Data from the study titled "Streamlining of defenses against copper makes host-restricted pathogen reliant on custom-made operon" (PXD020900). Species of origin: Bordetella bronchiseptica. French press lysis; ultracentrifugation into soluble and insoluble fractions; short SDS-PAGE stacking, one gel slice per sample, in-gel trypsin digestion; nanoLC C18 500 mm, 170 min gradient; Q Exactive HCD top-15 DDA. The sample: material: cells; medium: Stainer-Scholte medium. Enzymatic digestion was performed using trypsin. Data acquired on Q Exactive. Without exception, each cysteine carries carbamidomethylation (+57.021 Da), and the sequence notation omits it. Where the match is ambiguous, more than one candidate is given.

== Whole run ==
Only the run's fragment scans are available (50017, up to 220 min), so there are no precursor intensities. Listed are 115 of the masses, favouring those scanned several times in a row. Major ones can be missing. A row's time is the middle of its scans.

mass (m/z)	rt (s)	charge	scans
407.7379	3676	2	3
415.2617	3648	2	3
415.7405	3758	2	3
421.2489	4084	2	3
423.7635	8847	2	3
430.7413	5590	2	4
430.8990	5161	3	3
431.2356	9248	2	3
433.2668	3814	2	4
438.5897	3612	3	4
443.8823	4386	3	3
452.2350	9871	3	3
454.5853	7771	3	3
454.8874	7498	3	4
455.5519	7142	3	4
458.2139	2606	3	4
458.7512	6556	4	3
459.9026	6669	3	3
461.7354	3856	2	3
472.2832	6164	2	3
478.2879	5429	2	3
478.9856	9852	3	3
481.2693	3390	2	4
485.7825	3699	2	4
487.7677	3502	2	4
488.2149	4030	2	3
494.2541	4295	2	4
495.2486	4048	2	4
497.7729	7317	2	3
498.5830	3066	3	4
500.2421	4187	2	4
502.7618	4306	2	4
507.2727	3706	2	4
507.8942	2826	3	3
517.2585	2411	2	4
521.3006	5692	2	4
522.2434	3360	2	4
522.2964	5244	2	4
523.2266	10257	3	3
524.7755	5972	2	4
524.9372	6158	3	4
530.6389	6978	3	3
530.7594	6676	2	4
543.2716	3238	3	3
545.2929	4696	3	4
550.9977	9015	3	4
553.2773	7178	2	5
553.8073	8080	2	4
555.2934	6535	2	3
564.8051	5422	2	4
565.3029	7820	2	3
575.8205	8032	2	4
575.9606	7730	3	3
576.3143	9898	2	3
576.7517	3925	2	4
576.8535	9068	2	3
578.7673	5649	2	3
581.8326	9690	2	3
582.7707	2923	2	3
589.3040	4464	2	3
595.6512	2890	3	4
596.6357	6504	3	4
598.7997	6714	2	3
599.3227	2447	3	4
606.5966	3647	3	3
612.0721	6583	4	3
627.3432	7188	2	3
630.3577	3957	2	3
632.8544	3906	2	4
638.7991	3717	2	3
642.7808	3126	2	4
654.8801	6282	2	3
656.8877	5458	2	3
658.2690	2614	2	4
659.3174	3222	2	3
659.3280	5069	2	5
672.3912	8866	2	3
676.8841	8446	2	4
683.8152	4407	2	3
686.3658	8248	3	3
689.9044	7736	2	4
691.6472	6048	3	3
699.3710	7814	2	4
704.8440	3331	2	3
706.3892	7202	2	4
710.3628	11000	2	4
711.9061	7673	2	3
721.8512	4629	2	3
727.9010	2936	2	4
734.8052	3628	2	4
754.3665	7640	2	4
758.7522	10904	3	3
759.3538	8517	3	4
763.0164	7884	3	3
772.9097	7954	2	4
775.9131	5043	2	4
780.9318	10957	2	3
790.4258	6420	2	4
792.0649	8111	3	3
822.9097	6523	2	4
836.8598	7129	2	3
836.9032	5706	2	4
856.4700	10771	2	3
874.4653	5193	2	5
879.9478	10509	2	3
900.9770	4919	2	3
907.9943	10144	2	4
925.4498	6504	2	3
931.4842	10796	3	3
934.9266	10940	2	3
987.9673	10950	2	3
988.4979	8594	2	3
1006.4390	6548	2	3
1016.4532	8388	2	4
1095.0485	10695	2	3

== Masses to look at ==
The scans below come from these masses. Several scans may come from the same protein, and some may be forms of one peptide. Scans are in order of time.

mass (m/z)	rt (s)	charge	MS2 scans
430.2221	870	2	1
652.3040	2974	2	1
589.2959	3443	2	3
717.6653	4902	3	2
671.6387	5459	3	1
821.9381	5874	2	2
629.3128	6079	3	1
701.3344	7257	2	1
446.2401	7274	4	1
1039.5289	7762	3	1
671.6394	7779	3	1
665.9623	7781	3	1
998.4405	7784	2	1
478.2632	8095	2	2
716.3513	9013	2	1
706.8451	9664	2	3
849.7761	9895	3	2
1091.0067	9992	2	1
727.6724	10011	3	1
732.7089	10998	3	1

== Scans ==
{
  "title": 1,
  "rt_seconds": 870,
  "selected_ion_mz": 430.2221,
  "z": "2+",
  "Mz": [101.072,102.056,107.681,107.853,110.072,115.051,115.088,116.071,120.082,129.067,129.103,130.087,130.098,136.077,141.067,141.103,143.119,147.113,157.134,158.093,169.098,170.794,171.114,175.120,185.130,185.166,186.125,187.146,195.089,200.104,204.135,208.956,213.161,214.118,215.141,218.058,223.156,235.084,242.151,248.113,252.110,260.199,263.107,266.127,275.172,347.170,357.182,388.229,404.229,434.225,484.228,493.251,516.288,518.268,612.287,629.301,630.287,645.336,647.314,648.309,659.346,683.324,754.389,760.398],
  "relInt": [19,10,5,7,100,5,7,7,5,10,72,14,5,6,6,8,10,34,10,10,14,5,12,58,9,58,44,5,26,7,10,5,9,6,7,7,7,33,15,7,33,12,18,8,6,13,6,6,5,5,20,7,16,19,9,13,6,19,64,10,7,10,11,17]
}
Marked peaks: no assignments
Top candidate: unidentified

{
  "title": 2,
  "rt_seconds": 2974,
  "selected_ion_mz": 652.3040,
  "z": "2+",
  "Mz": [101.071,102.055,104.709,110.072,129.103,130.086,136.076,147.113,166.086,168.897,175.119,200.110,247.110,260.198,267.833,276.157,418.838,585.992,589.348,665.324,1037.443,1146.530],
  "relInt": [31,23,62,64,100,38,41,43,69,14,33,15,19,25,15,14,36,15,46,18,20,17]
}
Marked peaks: no assignments
Top candidate: no reliable match

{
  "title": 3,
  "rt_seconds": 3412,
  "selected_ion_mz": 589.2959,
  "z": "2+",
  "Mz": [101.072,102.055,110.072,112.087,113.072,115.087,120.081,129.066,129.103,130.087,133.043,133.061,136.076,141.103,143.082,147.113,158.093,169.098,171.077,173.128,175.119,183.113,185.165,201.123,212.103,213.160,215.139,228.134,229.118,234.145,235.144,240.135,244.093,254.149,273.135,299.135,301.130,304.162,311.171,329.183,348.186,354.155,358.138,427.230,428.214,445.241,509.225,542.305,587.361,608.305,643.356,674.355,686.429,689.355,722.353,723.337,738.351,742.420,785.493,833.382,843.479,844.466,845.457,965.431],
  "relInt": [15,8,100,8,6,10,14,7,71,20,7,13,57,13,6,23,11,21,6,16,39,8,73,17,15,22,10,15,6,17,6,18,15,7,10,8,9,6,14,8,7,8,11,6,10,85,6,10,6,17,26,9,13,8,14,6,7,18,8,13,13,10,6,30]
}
Marked peaks:
ion	m/z
y1	147.113
y2	234.145
y3	348.186
y4	445.241
y5	608.305
y6	722.353
y8	965.431
b2	213.160
y1-H2O	129.103
y1-NH3	130.087
y4-H2O	427.230
y4-NH3	428.214
y7-NH3	833.382
a2	185.165
internal PNS	299.135
internal DQN	358.138
imm Q	101.072
imm Y	136.076
Top candidate: VLDQNYPNSK (prob. 99%)
Source protein: Outer membrane protein assembly factor BamD (bamD, A0ABR4REN8)

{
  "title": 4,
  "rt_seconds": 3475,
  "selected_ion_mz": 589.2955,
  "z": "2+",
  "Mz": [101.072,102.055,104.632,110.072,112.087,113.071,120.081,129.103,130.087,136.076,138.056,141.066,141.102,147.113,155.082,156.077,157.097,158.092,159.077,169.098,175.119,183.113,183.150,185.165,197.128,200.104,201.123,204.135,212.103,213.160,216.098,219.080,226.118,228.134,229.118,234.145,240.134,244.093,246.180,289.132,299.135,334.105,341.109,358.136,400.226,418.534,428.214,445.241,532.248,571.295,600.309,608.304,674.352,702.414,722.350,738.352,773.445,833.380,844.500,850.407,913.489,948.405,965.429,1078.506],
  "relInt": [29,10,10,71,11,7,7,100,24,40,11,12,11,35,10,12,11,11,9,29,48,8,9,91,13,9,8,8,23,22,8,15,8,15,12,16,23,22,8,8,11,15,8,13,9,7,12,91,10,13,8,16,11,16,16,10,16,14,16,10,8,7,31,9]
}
The same precursor as scan 3. Shared peaks include that scan's b2, y1, y2, y4, y5, y6 and y8.
Marked peaks:
ion	m/z
y1	147.113
y2	234.145
y4	445.241
y5	608.304
y6	722.350
y7	850.407
y8	965.429
b2	213.160
y1-H2O	129.103
y1-NH3	130.087
y4-NH3	428.214
y7-NH3	833.380
y8-NH3	948.405
a2	185.165
internal PNS	299.135
internal DQN	358.136
imm Q	101.072
imm Y	136.076
Top candidate: VLDQNYPNSK (prob. 99%)
Source protein: Outer membrane protein assembly factor BamD (bamD, A0ABR4REN8)

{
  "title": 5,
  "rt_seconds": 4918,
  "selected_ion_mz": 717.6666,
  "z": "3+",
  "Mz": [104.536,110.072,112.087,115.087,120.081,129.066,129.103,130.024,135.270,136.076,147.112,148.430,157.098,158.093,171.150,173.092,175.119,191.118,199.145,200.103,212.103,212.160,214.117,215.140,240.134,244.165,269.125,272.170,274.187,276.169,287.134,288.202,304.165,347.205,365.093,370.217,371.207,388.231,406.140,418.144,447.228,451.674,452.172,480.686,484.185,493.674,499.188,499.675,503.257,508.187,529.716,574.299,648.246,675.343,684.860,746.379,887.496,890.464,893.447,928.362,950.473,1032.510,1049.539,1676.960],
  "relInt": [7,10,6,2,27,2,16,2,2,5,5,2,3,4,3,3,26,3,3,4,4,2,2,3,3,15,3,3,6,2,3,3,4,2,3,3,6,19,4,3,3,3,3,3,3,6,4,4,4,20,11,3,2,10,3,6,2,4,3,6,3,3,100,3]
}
Marked peaks: no assignments
Top candidate: no peptide assigned

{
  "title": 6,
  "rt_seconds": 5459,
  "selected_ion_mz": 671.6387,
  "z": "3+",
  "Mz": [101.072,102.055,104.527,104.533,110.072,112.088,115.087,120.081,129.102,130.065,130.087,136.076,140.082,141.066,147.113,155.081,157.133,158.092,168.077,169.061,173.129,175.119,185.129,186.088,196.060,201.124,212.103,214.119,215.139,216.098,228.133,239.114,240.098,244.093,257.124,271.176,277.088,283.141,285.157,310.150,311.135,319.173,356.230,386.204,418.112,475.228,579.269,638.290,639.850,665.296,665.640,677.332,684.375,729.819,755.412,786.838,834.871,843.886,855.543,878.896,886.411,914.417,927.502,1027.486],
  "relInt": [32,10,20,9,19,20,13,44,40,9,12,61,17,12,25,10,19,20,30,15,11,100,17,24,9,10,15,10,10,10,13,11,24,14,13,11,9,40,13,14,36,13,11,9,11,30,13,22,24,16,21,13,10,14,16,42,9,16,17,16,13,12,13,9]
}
Marked peaks:
ion	m/z
y1	175.119
y5	475.228
y6	638.290
y8	886.411
y10(2+)	579.269
y12(2+)	665.296
y13(2+)	729.819
y14(2+)	786.838
y16(2+)	878.896
y17(2+)	914.417
b2	186.088
b3	257.124
y15-NH3(2+)	834.871
b2-H2O	168.077
b2-NH3	169.061
b3-H2O	239.114
b3-NH3	240.098
b4-H2O	310.150
b4-NH3	311.135
a1	101.072
a2	158.092
precursor-H2O(3+)	665.640
internal AL-CO	157.133
internal AL	185.129
internal NE-CO	216.098
internal LN	228.133
internal NE	244.093
imm E	102.055
imm R-NH3	112.088
imm F	120.081
imm Y	136.076
Top candidate: QGAALNEGDRDTFYGGGER (prob. 99%)
Source protein: Oxidoreductase, FAD/FMN dependent (L490_1540, A0ABR4R986)

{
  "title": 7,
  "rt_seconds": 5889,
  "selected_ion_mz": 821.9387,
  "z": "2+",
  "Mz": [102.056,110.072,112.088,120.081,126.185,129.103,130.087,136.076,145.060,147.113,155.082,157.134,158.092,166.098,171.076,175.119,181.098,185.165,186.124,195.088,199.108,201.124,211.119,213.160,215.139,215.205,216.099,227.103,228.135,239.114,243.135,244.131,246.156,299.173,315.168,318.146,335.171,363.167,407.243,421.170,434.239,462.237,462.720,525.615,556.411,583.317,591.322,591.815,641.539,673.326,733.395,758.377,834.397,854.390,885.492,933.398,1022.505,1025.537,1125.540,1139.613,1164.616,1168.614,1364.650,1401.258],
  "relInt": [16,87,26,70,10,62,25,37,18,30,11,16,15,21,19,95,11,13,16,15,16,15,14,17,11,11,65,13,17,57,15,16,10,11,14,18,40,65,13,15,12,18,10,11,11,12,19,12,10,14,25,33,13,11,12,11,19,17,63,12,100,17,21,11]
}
Marked peaks:
ion	m/z
y1	175.119
y2	246.156
y7	758.377
y11(2+)	591.322
b2	145.060
b3	216.099
b4	363.167
b5	462.237
b9	885.492
b12	1168.614
y1-NH3	158.092
y11-NH3	1164.616
b9-H2O(2+)	434.239
a4	335.171
imm E	102.056
imm R-NH3	112.088
imm F	120.081
Top candidate: SGAFVPGIRPGEQTAR (prob. 99%)
Source protein: Protein translocase subunit SecY (secY, A0ABR4RGR6)

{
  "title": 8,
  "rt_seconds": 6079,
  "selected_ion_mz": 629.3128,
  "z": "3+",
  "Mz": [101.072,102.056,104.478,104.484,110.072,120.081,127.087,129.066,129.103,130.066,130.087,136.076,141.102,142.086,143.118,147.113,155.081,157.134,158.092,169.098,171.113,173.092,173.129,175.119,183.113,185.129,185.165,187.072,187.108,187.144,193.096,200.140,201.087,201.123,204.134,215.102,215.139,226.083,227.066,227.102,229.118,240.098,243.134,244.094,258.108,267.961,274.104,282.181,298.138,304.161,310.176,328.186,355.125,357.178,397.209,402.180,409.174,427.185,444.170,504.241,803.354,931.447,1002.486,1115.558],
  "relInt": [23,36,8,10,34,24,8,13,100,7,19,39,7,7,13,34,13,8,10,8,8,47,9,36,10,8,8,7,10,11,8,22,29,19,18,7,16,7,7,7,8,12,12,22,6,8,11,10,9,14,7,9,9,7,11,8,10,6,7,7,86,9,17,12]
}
Marked peaks: no assignments
Top candidate: not identified

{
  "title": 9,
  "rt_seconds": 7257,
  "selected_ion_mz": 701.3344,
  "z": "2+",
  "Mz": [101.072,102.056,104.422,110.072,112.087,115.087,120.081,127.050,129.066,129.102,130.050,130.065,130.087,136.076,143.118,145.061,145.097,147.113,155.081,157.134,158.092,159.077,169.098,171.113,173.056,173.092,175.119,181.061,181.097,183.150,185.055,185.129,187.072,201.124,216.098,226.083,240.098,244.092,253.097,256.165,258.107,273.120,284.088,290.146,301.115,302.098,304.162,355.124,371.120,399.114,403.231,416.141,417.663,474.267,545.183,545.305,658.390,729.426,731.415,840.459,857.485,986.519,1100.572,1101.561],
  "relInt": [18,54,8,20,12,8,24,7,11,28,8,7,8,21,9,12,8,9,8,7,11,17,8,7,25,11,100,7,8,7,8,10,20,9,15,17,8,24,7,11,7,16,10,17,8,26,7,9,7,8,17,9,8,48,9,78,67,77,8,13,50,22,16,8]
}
Marked peaks:
ion	m/z
y1	175.119
y2	290.146
y3	403.231
y4	474.267
y5	545.305
y6	658.390
y7	729.426
y8	857.485
y9	986.519
y10	1100.572
b2	173.056
b3	302.098
b4	416.141
b5	545.183
y1-NH3	158.092
y2-NH3	273.120
y8-NH3	840.459
b3-H2O	284.088
b4-NH3	399.114
a2	145.061
internal AL-CO	157.134
internal GE-CO	159.077
internal AL	185.129
internal GE	187.072
internal EN-CO	216.098
internal EN-H2O	226.083
internal EQ-H2O	240.098
internal EN	244.092
internal ALA	256.165
internal EQ	258.107
internal GEN	301.115
imm Q	101.072
imm E	102.056
imm R-NH3	112.087
Top candidate: DGENEQALAAIDR (prob. 99%)
Source protein: Outer membrane protein assembly factor BamD (bamD, A0ABR4REN8)

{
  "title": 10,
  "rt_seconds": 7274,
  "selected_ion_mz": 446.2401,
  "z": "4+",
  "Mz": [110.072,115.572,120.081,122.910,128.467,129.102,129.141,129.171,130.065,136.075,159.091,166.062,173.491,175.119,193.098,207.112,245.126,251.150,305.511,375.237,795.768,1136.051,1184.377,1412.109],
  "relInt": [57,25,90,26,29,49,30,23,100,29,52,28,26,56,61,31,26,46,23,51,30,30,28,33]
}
Marked peaks: no assignments
Top candidate: unassigned

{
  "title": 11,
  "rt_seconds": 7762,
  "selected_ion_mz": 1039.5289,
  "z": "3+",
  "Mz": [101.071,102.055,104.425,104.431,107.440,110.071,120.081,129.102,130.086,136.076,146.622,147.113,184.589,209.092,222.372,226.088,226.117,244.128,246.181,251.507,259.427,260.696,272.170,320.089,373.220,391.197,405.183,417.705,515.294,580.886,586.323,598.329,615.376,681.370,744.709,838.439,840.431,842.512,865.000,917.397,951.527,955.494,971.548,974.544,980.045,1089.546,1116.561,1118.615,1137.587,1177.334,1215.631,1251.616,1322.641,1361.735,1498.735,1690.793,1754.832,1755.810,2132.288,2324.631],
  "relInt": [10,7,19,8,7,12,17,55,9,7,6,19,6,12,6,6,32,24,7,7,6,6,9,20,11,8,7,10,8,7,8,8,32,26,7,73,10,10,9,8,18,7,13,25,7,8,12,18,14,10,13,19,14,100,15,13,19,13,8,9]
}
Marked peaks: no assignments
Top candidate: unassigned

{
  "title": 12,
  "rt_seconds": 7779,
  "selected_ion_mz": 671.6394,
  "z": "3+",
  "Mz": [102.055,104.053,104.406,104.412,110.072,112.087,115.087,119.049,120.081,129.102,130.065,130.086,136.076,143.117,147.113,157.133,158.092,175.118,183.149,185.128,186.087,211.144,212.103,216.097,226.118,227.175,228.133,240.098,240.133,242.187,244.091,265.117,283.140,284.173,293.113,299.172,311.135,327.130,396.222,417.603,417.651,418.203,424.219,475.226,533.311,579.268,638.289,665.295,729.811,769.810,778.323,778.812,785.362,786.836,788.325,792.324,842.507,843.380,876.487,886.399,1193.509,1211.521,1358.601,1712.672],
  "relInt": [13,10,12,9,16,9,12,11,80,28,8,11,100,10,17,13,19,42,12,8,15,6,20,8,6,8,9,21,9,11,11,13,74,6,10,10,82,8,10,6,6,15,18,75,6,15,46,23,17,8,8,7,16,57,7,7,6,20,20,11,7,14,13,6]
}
The same precursor as scan 6, but 39 min later. Recurring here: that scan's y1, y5, y6, y8, y10(2+), y12(2+), y13(2+) and y14(2+).
Marked peaks:
ion	m/z
y1	175.118
y4	418.203
y5	475.226
y6	638.289
y7	785.362
y8	886.399
y10(2+)	579.268
y12(2+)	665.295
y13(2+)	729.811
y14(2+)	786.836
y15(2+)	843.380
b2	186.087
y14-NH3(2+)	778.323
b3-NH3	240.098
b4-NH3	311.135
b5-NH3	424.219
b12-NH3	1211.521
b13-NH3	1358.601
a2	158.092
internal AL-CO	157.133
internal AL	185.128
internal NE-CO	216.097
internal LN	228.133
internal NE	244.091
internal ALN	299.172
imm E	102.055
imm R-NH3	112.087
imm F	120.081
imm Y	136.076
Top candidate: QGAALNEGDRDTFYGGGER (prob. 99%)
Source protein: Oxidoreductase, FAD/FMN dependent (L490_1540, A0ABR4R986)

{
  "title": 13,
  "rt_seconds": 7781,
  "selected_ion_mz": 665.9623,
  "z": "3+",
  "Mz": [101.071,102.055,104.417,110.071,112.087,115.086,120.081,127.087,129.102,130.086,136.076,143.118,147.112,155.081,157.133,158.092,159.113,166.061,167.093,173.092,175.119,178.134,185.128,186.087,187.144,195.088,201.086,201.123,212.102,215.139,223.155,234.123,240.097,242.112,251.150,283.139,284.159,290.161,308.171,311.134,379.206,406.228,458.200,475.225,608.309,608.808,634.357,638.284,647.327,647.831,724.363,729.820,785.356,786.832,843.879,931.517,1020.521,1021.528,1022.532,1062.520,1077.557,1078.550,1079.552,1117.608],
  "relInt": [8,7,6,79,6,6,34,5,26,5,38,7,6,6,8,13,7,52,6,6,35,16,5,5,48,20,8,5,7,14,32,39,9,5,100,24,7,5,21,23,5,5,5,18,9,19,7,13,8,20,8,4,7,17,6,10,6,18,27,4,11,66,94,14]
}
Relative to scan 6, the neutral mass is about 17.03 Da lighter. The peaks in common include scan 6's y1, y5, y6, y13(2+) and y14(2+). Shifted by that mass: scan 6's b3 to 240.097.
Marked peaks:
ion	m/z
y1	175.119
y5	475.225
y6	638.284
y7	785.356
y13(2+)	729.820
y14(2+)	786.832
b3	240.097
b4	311.134
y1-NH3	158.092
y5-NH3	458.200
a3	212.102
a4	283.139
imm Q	101.071
imm E	102.055
imm R-NH3	112.087
imm F	120.081
imm Y	136.076
Top candidate: (pyro)-QGAALNEGDRDTFYGGGER (prob. 90%)
Source protein: Oxidoreductase, FAD/FMN dependent (L490_1540, A0ABR4R986)

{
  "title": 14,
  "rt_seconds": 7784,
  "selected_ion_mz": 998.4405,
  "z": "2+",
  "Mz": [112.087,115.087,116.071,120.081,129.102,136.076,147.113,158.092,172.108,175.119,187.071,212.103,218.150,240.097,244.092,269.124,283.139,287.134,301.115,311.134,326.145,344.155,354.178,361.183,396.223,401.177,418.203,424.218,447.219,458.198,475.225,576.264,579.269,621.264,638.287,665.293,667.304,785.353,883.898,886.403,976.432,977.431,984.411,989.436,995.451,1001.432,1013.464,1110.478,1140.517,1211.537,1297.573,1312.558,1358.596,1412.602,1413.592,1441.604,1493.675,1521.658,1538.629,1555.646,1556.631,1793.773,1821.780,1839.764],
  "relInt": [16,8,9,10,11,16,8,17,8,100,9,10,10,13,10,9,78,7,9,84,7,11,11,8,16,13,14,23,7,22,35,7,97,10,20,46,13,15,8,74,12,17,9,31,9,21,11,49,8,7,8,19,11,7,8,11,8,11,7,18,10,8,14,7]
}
The same neutral mass as scan 13, in a different charge state and at about the same time. Recurring here: scan 13's b3, b4, y1, y5, y6 and y7.
Marked peaks:
ion	m/z
y1	175.119
y3	361.183
y4	418.203
y5	475.225
y6	638.287
y7	785.353
y8	886.403
y9	1001.432
y10(2+)	579.269
y12(2+)	665.293
b3	240.097
b4	311.134
b5	424.218
b7	667.304
b10	995.451
b11	1110.478
b12	1211.537
b13	1358.596
b14	1521.658
y1-NH3	158.092
y2-NH3	287.134
y3-NH3	344.155
y4-NH3	401.177
y5-NH3	458.198
y6-NH3	621.264
y9-NH3	984.411
y12-NH3	1312.558
y13-NH3	1441.604
y14-NH3	1555.646
a3	212.103
a4	283.139
a5	396.223
precursor-H2O(2+)	989.436
internal EG	187.071
internal NE	244.092
internal NEG	301.115
imm R-NH3	112.087
imm F	120.081
imm Y	136.076
Top candidate: (pyro)-QGAALNEGDRDTFYGGGER (prob. 99%)
Source protein: Oxidoreductase, FAD/FMN dependent (L490_1540, A0ABR4R986)

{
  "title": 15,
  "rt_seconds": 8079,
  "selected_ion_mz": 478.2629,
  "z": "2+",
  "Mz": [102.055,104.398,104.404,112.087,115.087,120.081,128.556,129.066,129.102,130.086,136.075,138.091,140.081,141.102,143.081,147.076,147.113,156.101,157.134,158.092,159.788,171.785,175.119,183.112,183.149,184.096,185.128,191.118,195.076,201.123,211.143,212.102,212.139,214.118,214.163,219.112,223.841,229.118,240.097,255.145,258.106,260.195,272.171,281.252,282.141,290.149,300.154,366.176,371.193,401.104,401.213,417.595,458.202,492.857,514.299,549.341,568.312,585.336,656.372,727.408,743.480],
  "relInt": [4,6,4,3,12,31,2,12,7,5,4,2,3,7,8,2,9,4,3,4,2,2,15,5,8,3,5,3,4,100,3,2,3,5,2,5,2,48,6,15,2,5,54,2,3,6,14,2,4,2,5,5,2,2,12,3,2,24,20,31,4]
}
Marked peaks:
ion	m/z
y1	175.119
y2	272.171
y3	401.213
y4	514.299
y5	585.336
y6	656.372
y7	727.408
b2	229.118
b3	300.154
b4	371.193
y1-NH3	158.092
y2-NH3	255.145
y5-NH3	568.312
b3-H2O	282.141
a2	201.123
internal AA-CO	115.087
internal AA	143.081
internal LA-CO	157.134
internal LA	185.128
internal AAA	214.118
imm E	102.055
imm R-NH3	112.087
Top candidate: DLAAALEPR (prob. 99%)
Source protein: Protein translocase subunit SecY (secY, A0ABR4RGR6)

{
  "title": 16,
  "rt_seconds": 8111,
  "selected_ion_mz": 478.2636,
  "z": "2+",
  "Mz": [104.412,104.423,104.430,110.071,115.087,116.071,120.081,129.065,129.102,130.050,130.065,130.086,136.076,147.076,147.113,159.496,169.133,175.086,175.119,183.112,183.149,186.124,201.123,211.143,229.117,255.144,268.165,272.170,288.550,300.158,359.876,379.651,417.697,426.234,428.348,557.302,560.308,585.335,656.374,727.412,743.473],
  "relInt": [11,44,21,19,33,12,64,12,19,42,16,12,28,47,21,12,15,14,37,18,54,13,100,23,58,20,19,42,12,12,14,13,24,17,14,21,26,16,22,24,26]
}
The same precursor as scan 15. Recurring here: scan 15's b2, b3, y1, y2, y5, y6 and y7.
Marked peaks:
ion	m/z
y1	175.119
y2	272.170
y5	585.335
y6	656.374
y7	727.412
b2	229.117
b3	300.158
y2-NH3	255.144
a2	201.123
Top candidate: DLAAALEPR (prob. 99%)
Source protein: Protein translocase subunit SecY (secY, A0ABR4RGR6)

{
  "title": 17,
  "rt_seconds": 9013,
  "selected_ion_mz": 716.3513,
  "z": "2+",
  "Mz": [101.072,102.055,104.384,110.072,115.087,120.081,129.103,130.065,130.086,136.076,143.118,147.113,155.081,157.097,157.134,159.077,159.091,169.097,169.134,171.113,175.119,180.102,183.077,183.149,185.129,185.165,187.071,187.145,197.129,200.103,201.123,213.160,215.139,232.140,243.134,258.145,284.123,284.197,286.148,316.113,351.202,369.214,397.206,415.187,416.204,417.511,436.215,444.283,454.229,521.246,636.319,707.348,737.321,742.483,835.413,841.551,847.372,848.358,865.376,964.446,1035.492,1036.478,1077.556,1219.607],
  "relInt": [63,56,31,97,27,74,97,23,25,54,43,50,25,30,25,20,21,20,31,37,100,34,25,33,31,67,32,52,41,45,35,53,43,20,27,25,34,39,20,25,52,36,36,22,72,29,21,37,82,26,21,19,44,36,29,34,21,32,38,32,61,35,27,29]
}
Marked peaks: no assignments
Top candidate: unassigned

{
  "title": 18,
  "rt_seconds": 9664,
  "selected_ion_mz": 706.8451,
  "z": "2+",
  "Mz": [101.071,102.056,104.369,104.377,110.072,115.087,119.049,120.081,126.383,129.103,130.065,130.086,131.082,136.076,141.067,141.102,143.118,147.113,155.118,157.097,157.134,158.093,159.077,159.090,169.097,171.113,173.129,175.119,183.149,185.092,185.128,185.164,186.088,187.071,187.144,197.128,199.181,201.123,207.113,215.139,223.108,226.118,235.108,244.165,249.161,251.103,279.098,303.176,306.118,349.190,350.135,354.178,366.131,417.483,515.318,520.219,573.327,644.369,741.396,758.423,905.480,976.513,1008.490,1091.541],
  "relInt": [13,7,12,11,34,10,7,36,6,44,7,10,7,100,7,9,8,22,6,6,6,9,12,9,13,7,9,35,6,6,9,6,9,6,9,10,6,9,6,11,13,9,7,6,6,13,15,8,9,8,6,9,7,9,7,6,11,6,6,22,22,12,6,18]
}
Marked peaks:
ion	m/z
y1	175.119
y2	303.176
y5	644.369
y6	758.423
y7	905.480
y8	976.513
y9	1091.541
b2	159.077
y1-NH3	158.093
y6-NH3	741.396
b2-H2O	141.067
a2	131.082
internal YDA	350.135
internal SYD	366.131
imm Q	101.071
imm E	102.056
imm F	120.081
imm Y	136.076
Top candidate: ASYDAFNELVQR (prob. 99%)
Source protein: Outer membrane protein assembly factor BamD (bamD, A0ABR4REN8)

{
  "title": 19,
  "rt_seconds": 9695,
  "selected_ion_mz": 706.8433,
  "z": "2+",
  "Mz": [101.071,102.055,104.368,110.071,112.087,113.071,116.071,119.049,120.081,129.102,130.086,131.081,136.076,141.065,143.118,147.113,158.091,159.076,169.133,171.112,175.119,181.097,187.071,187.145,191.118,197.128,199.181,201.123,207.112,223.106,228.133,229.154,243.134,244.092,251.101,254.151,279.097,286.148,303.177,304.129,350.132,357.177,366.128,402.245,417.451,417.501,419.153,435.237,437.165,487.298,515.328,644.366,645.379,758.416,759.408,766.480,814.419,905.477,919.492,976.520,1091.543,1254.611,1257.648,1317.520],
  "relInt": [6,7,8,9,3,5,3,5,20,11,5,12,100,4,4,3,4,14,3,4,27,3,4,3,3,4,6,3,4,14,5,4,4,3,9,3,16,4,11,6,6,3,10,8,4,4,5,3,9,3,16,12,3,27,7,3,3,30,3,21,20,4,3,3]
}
Same precursor as scan 18. Shared peaks include that scan's b2, y1, y2, y5, y6, y7, y8 and y9.
Marked peaks:
ion	m/z
y1	175.119
y2	303.177
y3	402.245
y4	515.328
y5	644.366
y6	758.416
y7	905.477
y8	976.520
y9	1091.543
y10	1254.611
b2	159.076
b4	437.165
y1-NH3	158.091
y2-NH3	286.148
b2-H2O	141.065
b3-H2O	304.129
b4-H2O	419.153
a2	131.081
internal DA	187.071
internal SY-CO	223.106
internal VQ	228.133
internal EL	243.134
internal NE	244.092
internal SY	251.101
internal YD	279.097
internal YDA	350.132
internal NEL	357.177
internal SYD	366.128
imm Q	101.071
imm E	102.055
imm R-NH3	112.087
imm F	120.081
imm Y	136.076
Top candidate: ASYDAFNELVQR (prob. 99%)
Source protein: Outer membrane protein assembly factor BamD (bamD, A0ABR4REN8)

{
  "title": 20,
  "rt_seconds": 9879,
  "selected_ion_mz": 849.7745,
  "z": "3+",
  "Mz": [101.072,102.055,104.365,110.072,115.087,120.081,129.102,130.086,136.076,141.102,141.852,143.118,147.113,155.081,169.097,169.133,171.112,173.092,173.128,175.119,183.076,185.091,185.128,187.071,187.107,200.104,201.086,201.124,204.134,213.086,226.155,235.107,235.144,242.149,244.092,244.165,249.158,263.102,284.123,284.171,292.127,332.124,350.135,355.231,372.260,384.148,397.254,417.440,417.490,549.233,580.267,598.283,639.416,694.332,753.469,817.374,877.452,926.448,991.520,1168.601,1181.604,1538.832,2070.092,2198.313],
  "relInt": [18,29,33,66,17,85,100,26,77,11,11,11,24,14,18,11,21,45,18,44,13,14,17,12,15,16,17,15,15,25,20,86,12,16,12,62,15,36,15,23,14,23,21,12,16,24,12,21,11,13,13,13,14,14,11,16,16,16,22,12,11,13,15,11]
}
Marked peaks: no assignments
Top candidate: none found

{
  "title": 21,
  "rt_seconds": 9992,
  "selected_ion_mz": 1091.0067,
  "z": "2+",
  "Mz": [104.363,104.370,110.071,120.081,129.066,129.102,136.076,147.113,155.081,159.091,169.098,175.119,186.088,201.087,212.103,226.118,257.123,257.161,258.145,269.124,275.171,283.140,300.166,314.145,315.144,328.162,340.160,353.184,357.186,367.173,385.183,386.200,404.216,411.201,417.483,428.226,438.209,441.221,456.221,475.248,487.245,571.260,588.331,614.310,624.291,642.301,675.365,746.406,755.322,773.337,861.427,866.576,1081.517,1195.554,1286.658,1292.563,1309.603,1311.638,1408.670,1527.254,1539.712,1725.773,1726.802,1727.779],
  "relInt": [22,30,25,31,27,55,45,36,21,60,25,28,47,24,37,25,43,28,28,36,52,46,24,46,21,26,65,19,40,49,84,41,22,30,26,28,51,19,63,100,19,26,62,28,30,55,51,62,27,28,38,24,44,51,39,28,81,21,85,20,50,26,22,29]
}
Marked peaks:
ion	m/z
y1	147.113
y2	275.171
y3	404.216
y4	475.248
y5	588.331
y6	675.365
y7	746.406
y8	861.427
y10	1081.517
y11	1195.554
y12	1309.603
y13	1408.670
y14	1539.712
y15	1725.773
b4	257.123
b5	328.162
b6	385.183
b7	456.221
b8	642.301
b9	773.337
y1-H2O	129.102
y2-H2O	257.161
y2-NH3	258.145
y3-H2O	386.200
y12-NH3	1292.563
b6-H2O	367.173
b7-H2O	438.209
b8-H2O	624.291
b9-H2O	755.322
a5	300.166
a6	357.186
a7	428.226
internal AG	129.066
internal AGG	186.088
internal AE	201.087
internal GAW	315.144
imm Y	136.076
imm W	159.091
Top candidate: AAGGAGAWMVNNGYDASLAEQK (prob. 99%)
Source protein: Oxidoreductase, FAD/FMN dependent (L490_1540, A0ABR4R986)

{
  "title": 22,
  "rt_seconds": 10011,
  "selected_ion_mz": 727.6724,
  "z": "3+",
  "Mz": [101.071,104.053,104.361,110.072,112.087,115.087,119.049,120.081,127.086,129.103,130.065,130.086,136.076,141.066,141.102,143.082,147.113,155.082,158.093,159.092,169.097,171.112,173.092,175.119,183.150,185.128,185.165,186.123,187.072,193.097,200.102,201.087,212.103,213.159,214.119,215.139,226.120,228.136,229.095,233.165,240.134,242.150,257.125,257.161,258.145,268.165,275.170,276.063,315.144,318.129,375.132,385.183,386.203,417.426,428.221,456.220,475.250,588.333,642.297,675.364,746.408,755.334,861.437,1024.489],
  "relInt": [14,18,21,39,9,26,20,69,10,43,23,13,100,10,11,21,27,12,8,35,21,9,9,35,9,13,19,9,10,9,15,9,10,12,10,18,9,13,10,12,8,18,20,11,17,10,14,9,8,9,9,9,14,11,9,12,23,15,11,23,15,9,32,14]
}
The same neutral mass as scan 21, at another charge and at about the same time. Shared peaks include that scan's b8, y1, y2, y4, y5, y6, y7 and y8.
Marked peaks:
ion	m/z
y1	147.113
y2	275.170
y4	475.250
y5	588.333
y6	675.364
y7	746.408
y8	861.437
y9	1024.489
b2	143.082
b3	200.102
b4	257.125
b6	385.183
b7	456.220
b8	642.297
y1-H2O	129.103
y1-NH3	130.086
y2-H2O	257.161
y2-NH3	258.145
y3-H2O	386.203
b9-H2O	755.334
a2	115.087
a7	428.221
internal AE-CO	173.092
internal LA	185.128
internal VN-CO	186.123
internal DA	187.072
internal AE	201.087
internal VN	214.119
internal NN	229.095
internal GAW	315.144
internal WM	318.129
imm Q	101.071
imm M	104.053
imm Y	136.076
imm W	159.092
Top candidate: AAGGAGAWMVNNGYDASLAEQK (prob. 99%)
Source protein: Oxidoreductase, FAD/FMN dependent (L490_1540, A0ABR4R986)

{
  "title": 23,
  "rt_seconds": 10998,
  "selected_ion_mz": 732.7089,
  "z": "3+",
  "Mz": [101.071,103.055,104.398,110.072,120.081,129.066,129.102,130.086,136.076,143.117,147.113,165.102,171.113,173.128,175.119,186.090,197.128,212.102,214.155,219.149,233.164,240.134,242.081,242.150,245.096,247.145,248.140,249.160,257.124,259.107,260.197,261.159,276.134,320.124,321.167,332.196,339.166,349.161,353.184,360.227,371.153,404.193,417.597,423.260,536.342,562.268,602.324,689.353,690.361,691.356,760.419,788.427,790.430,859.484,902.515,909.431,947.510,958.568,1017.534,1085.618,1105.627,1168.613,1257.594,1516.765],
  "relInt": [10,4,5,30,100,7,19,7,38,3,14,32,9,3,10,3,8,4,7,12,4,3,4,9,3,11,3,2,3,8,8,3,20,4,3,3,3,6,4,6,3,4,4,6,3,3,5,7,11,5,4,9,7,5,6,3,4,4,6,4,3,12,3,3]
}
Marked peaks:
ion	m/z
y1	147.113
y2	260.197
y3	423.260
y4	536.342
y10	1168.613
y13	1516.765
b2	276.134
b3	404.193
y1-H2O	129.102
y1-NH3	130.086
b2-NH3	259.107
a2	248.140
internal PN	212.102
internal QQ	257.124
internal PNH	349.161
internal PGTD	371.153
imm Q	101.071
imm H	110.072
imm F	120.081
imm Y	136.076
Top candidate: FQQLYPNHPGTDYVLYLK (prob. 90%)
Source protein: Outer membrane protein assembly factor BamD (bamD, A0ABR4REN8)
Likely interfering peptide: LGAGFDIVSGGELAR (2+, m/z 731.39): b2 171.113, y1 175.119, b3 242.150, y6 602.324, y7 689.353, y8 788.427

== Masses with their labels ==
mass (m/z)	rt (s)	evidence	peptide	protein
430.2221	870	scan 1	unassigned	-
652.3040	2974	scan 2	unassigned	-
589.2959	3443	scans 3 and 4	VLDQNYPNSK	bamD
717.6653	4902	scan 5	unassigned	-
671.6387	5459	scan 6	QGAALNEGDRDTFYGGGER	Oxidoreductase, FAD/FMN dependent (A0ABR4R986)
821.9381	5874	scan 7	SGAFVPGIRPGEQTAR	secY
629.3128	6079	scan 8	unassigned	-
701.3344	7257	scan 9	DGENEQALAAIDR	bamD
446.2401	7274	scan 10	unassigned	-
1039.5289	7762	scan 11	unassigned	-
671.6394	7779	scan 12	QGAALNEGDRDTFYGGGER	Oxidoreductase, FAD/FMN dependent (A0ABR4R986)
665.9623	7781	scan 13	(pyro)-QGAALNEGDRDTFYGGGER	Oxidoreductase, FAD/FMN dependent (A0ABR4R986)
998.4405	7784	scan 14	(pyro)-QGAALNEGDRDTFYGGGER	Oxidoreductase, FAD/FMN dependent (A0ABR4R986)
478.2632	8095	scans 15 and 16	DLAAALEPR	secY
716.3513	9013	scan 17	unassigned	-
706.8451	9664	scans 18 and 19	ASYDAFNELVQR	bamD
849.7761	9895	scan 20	unassigned	-
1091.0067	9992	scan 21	AAGGAGAWMVNNGYDASLAEQK	Oxidoreductase, FAD/FMN dependent (A0ABR4R986)
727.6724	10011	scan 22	AAGGAGAWMVNNGYDASLAEQK	Oxidoreductase, FAD/FMN dependent (A0ABR4R986)
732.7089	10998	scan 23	FQQLYPNHPGTDYVLYLK	bamD

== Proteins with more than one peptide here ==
- Scans 3, 4, 9, 18, 19 and 23: 4 peptides of Outer membrane protein assembly factor BamD (bamD, A0ABR4REN8). These scans cover residues 83-113, 143-154 and 238-247 of its 266 residues.
- Scans 6, 12, 13, 14, 21 and 22: 2 peptides of Oxidoreductase, FAD/FMN dependent (L490_1540, A0ABR4R986). These scans cover residues 295-316 and 343-361 of its 370 residues.
- Scans 7, 15 and 16: 2 peptides of Protein translocase subunit SecY (secY, A0ABR4RGR6). These scans cover residues 300-308 and 344-359 of its 441 residues.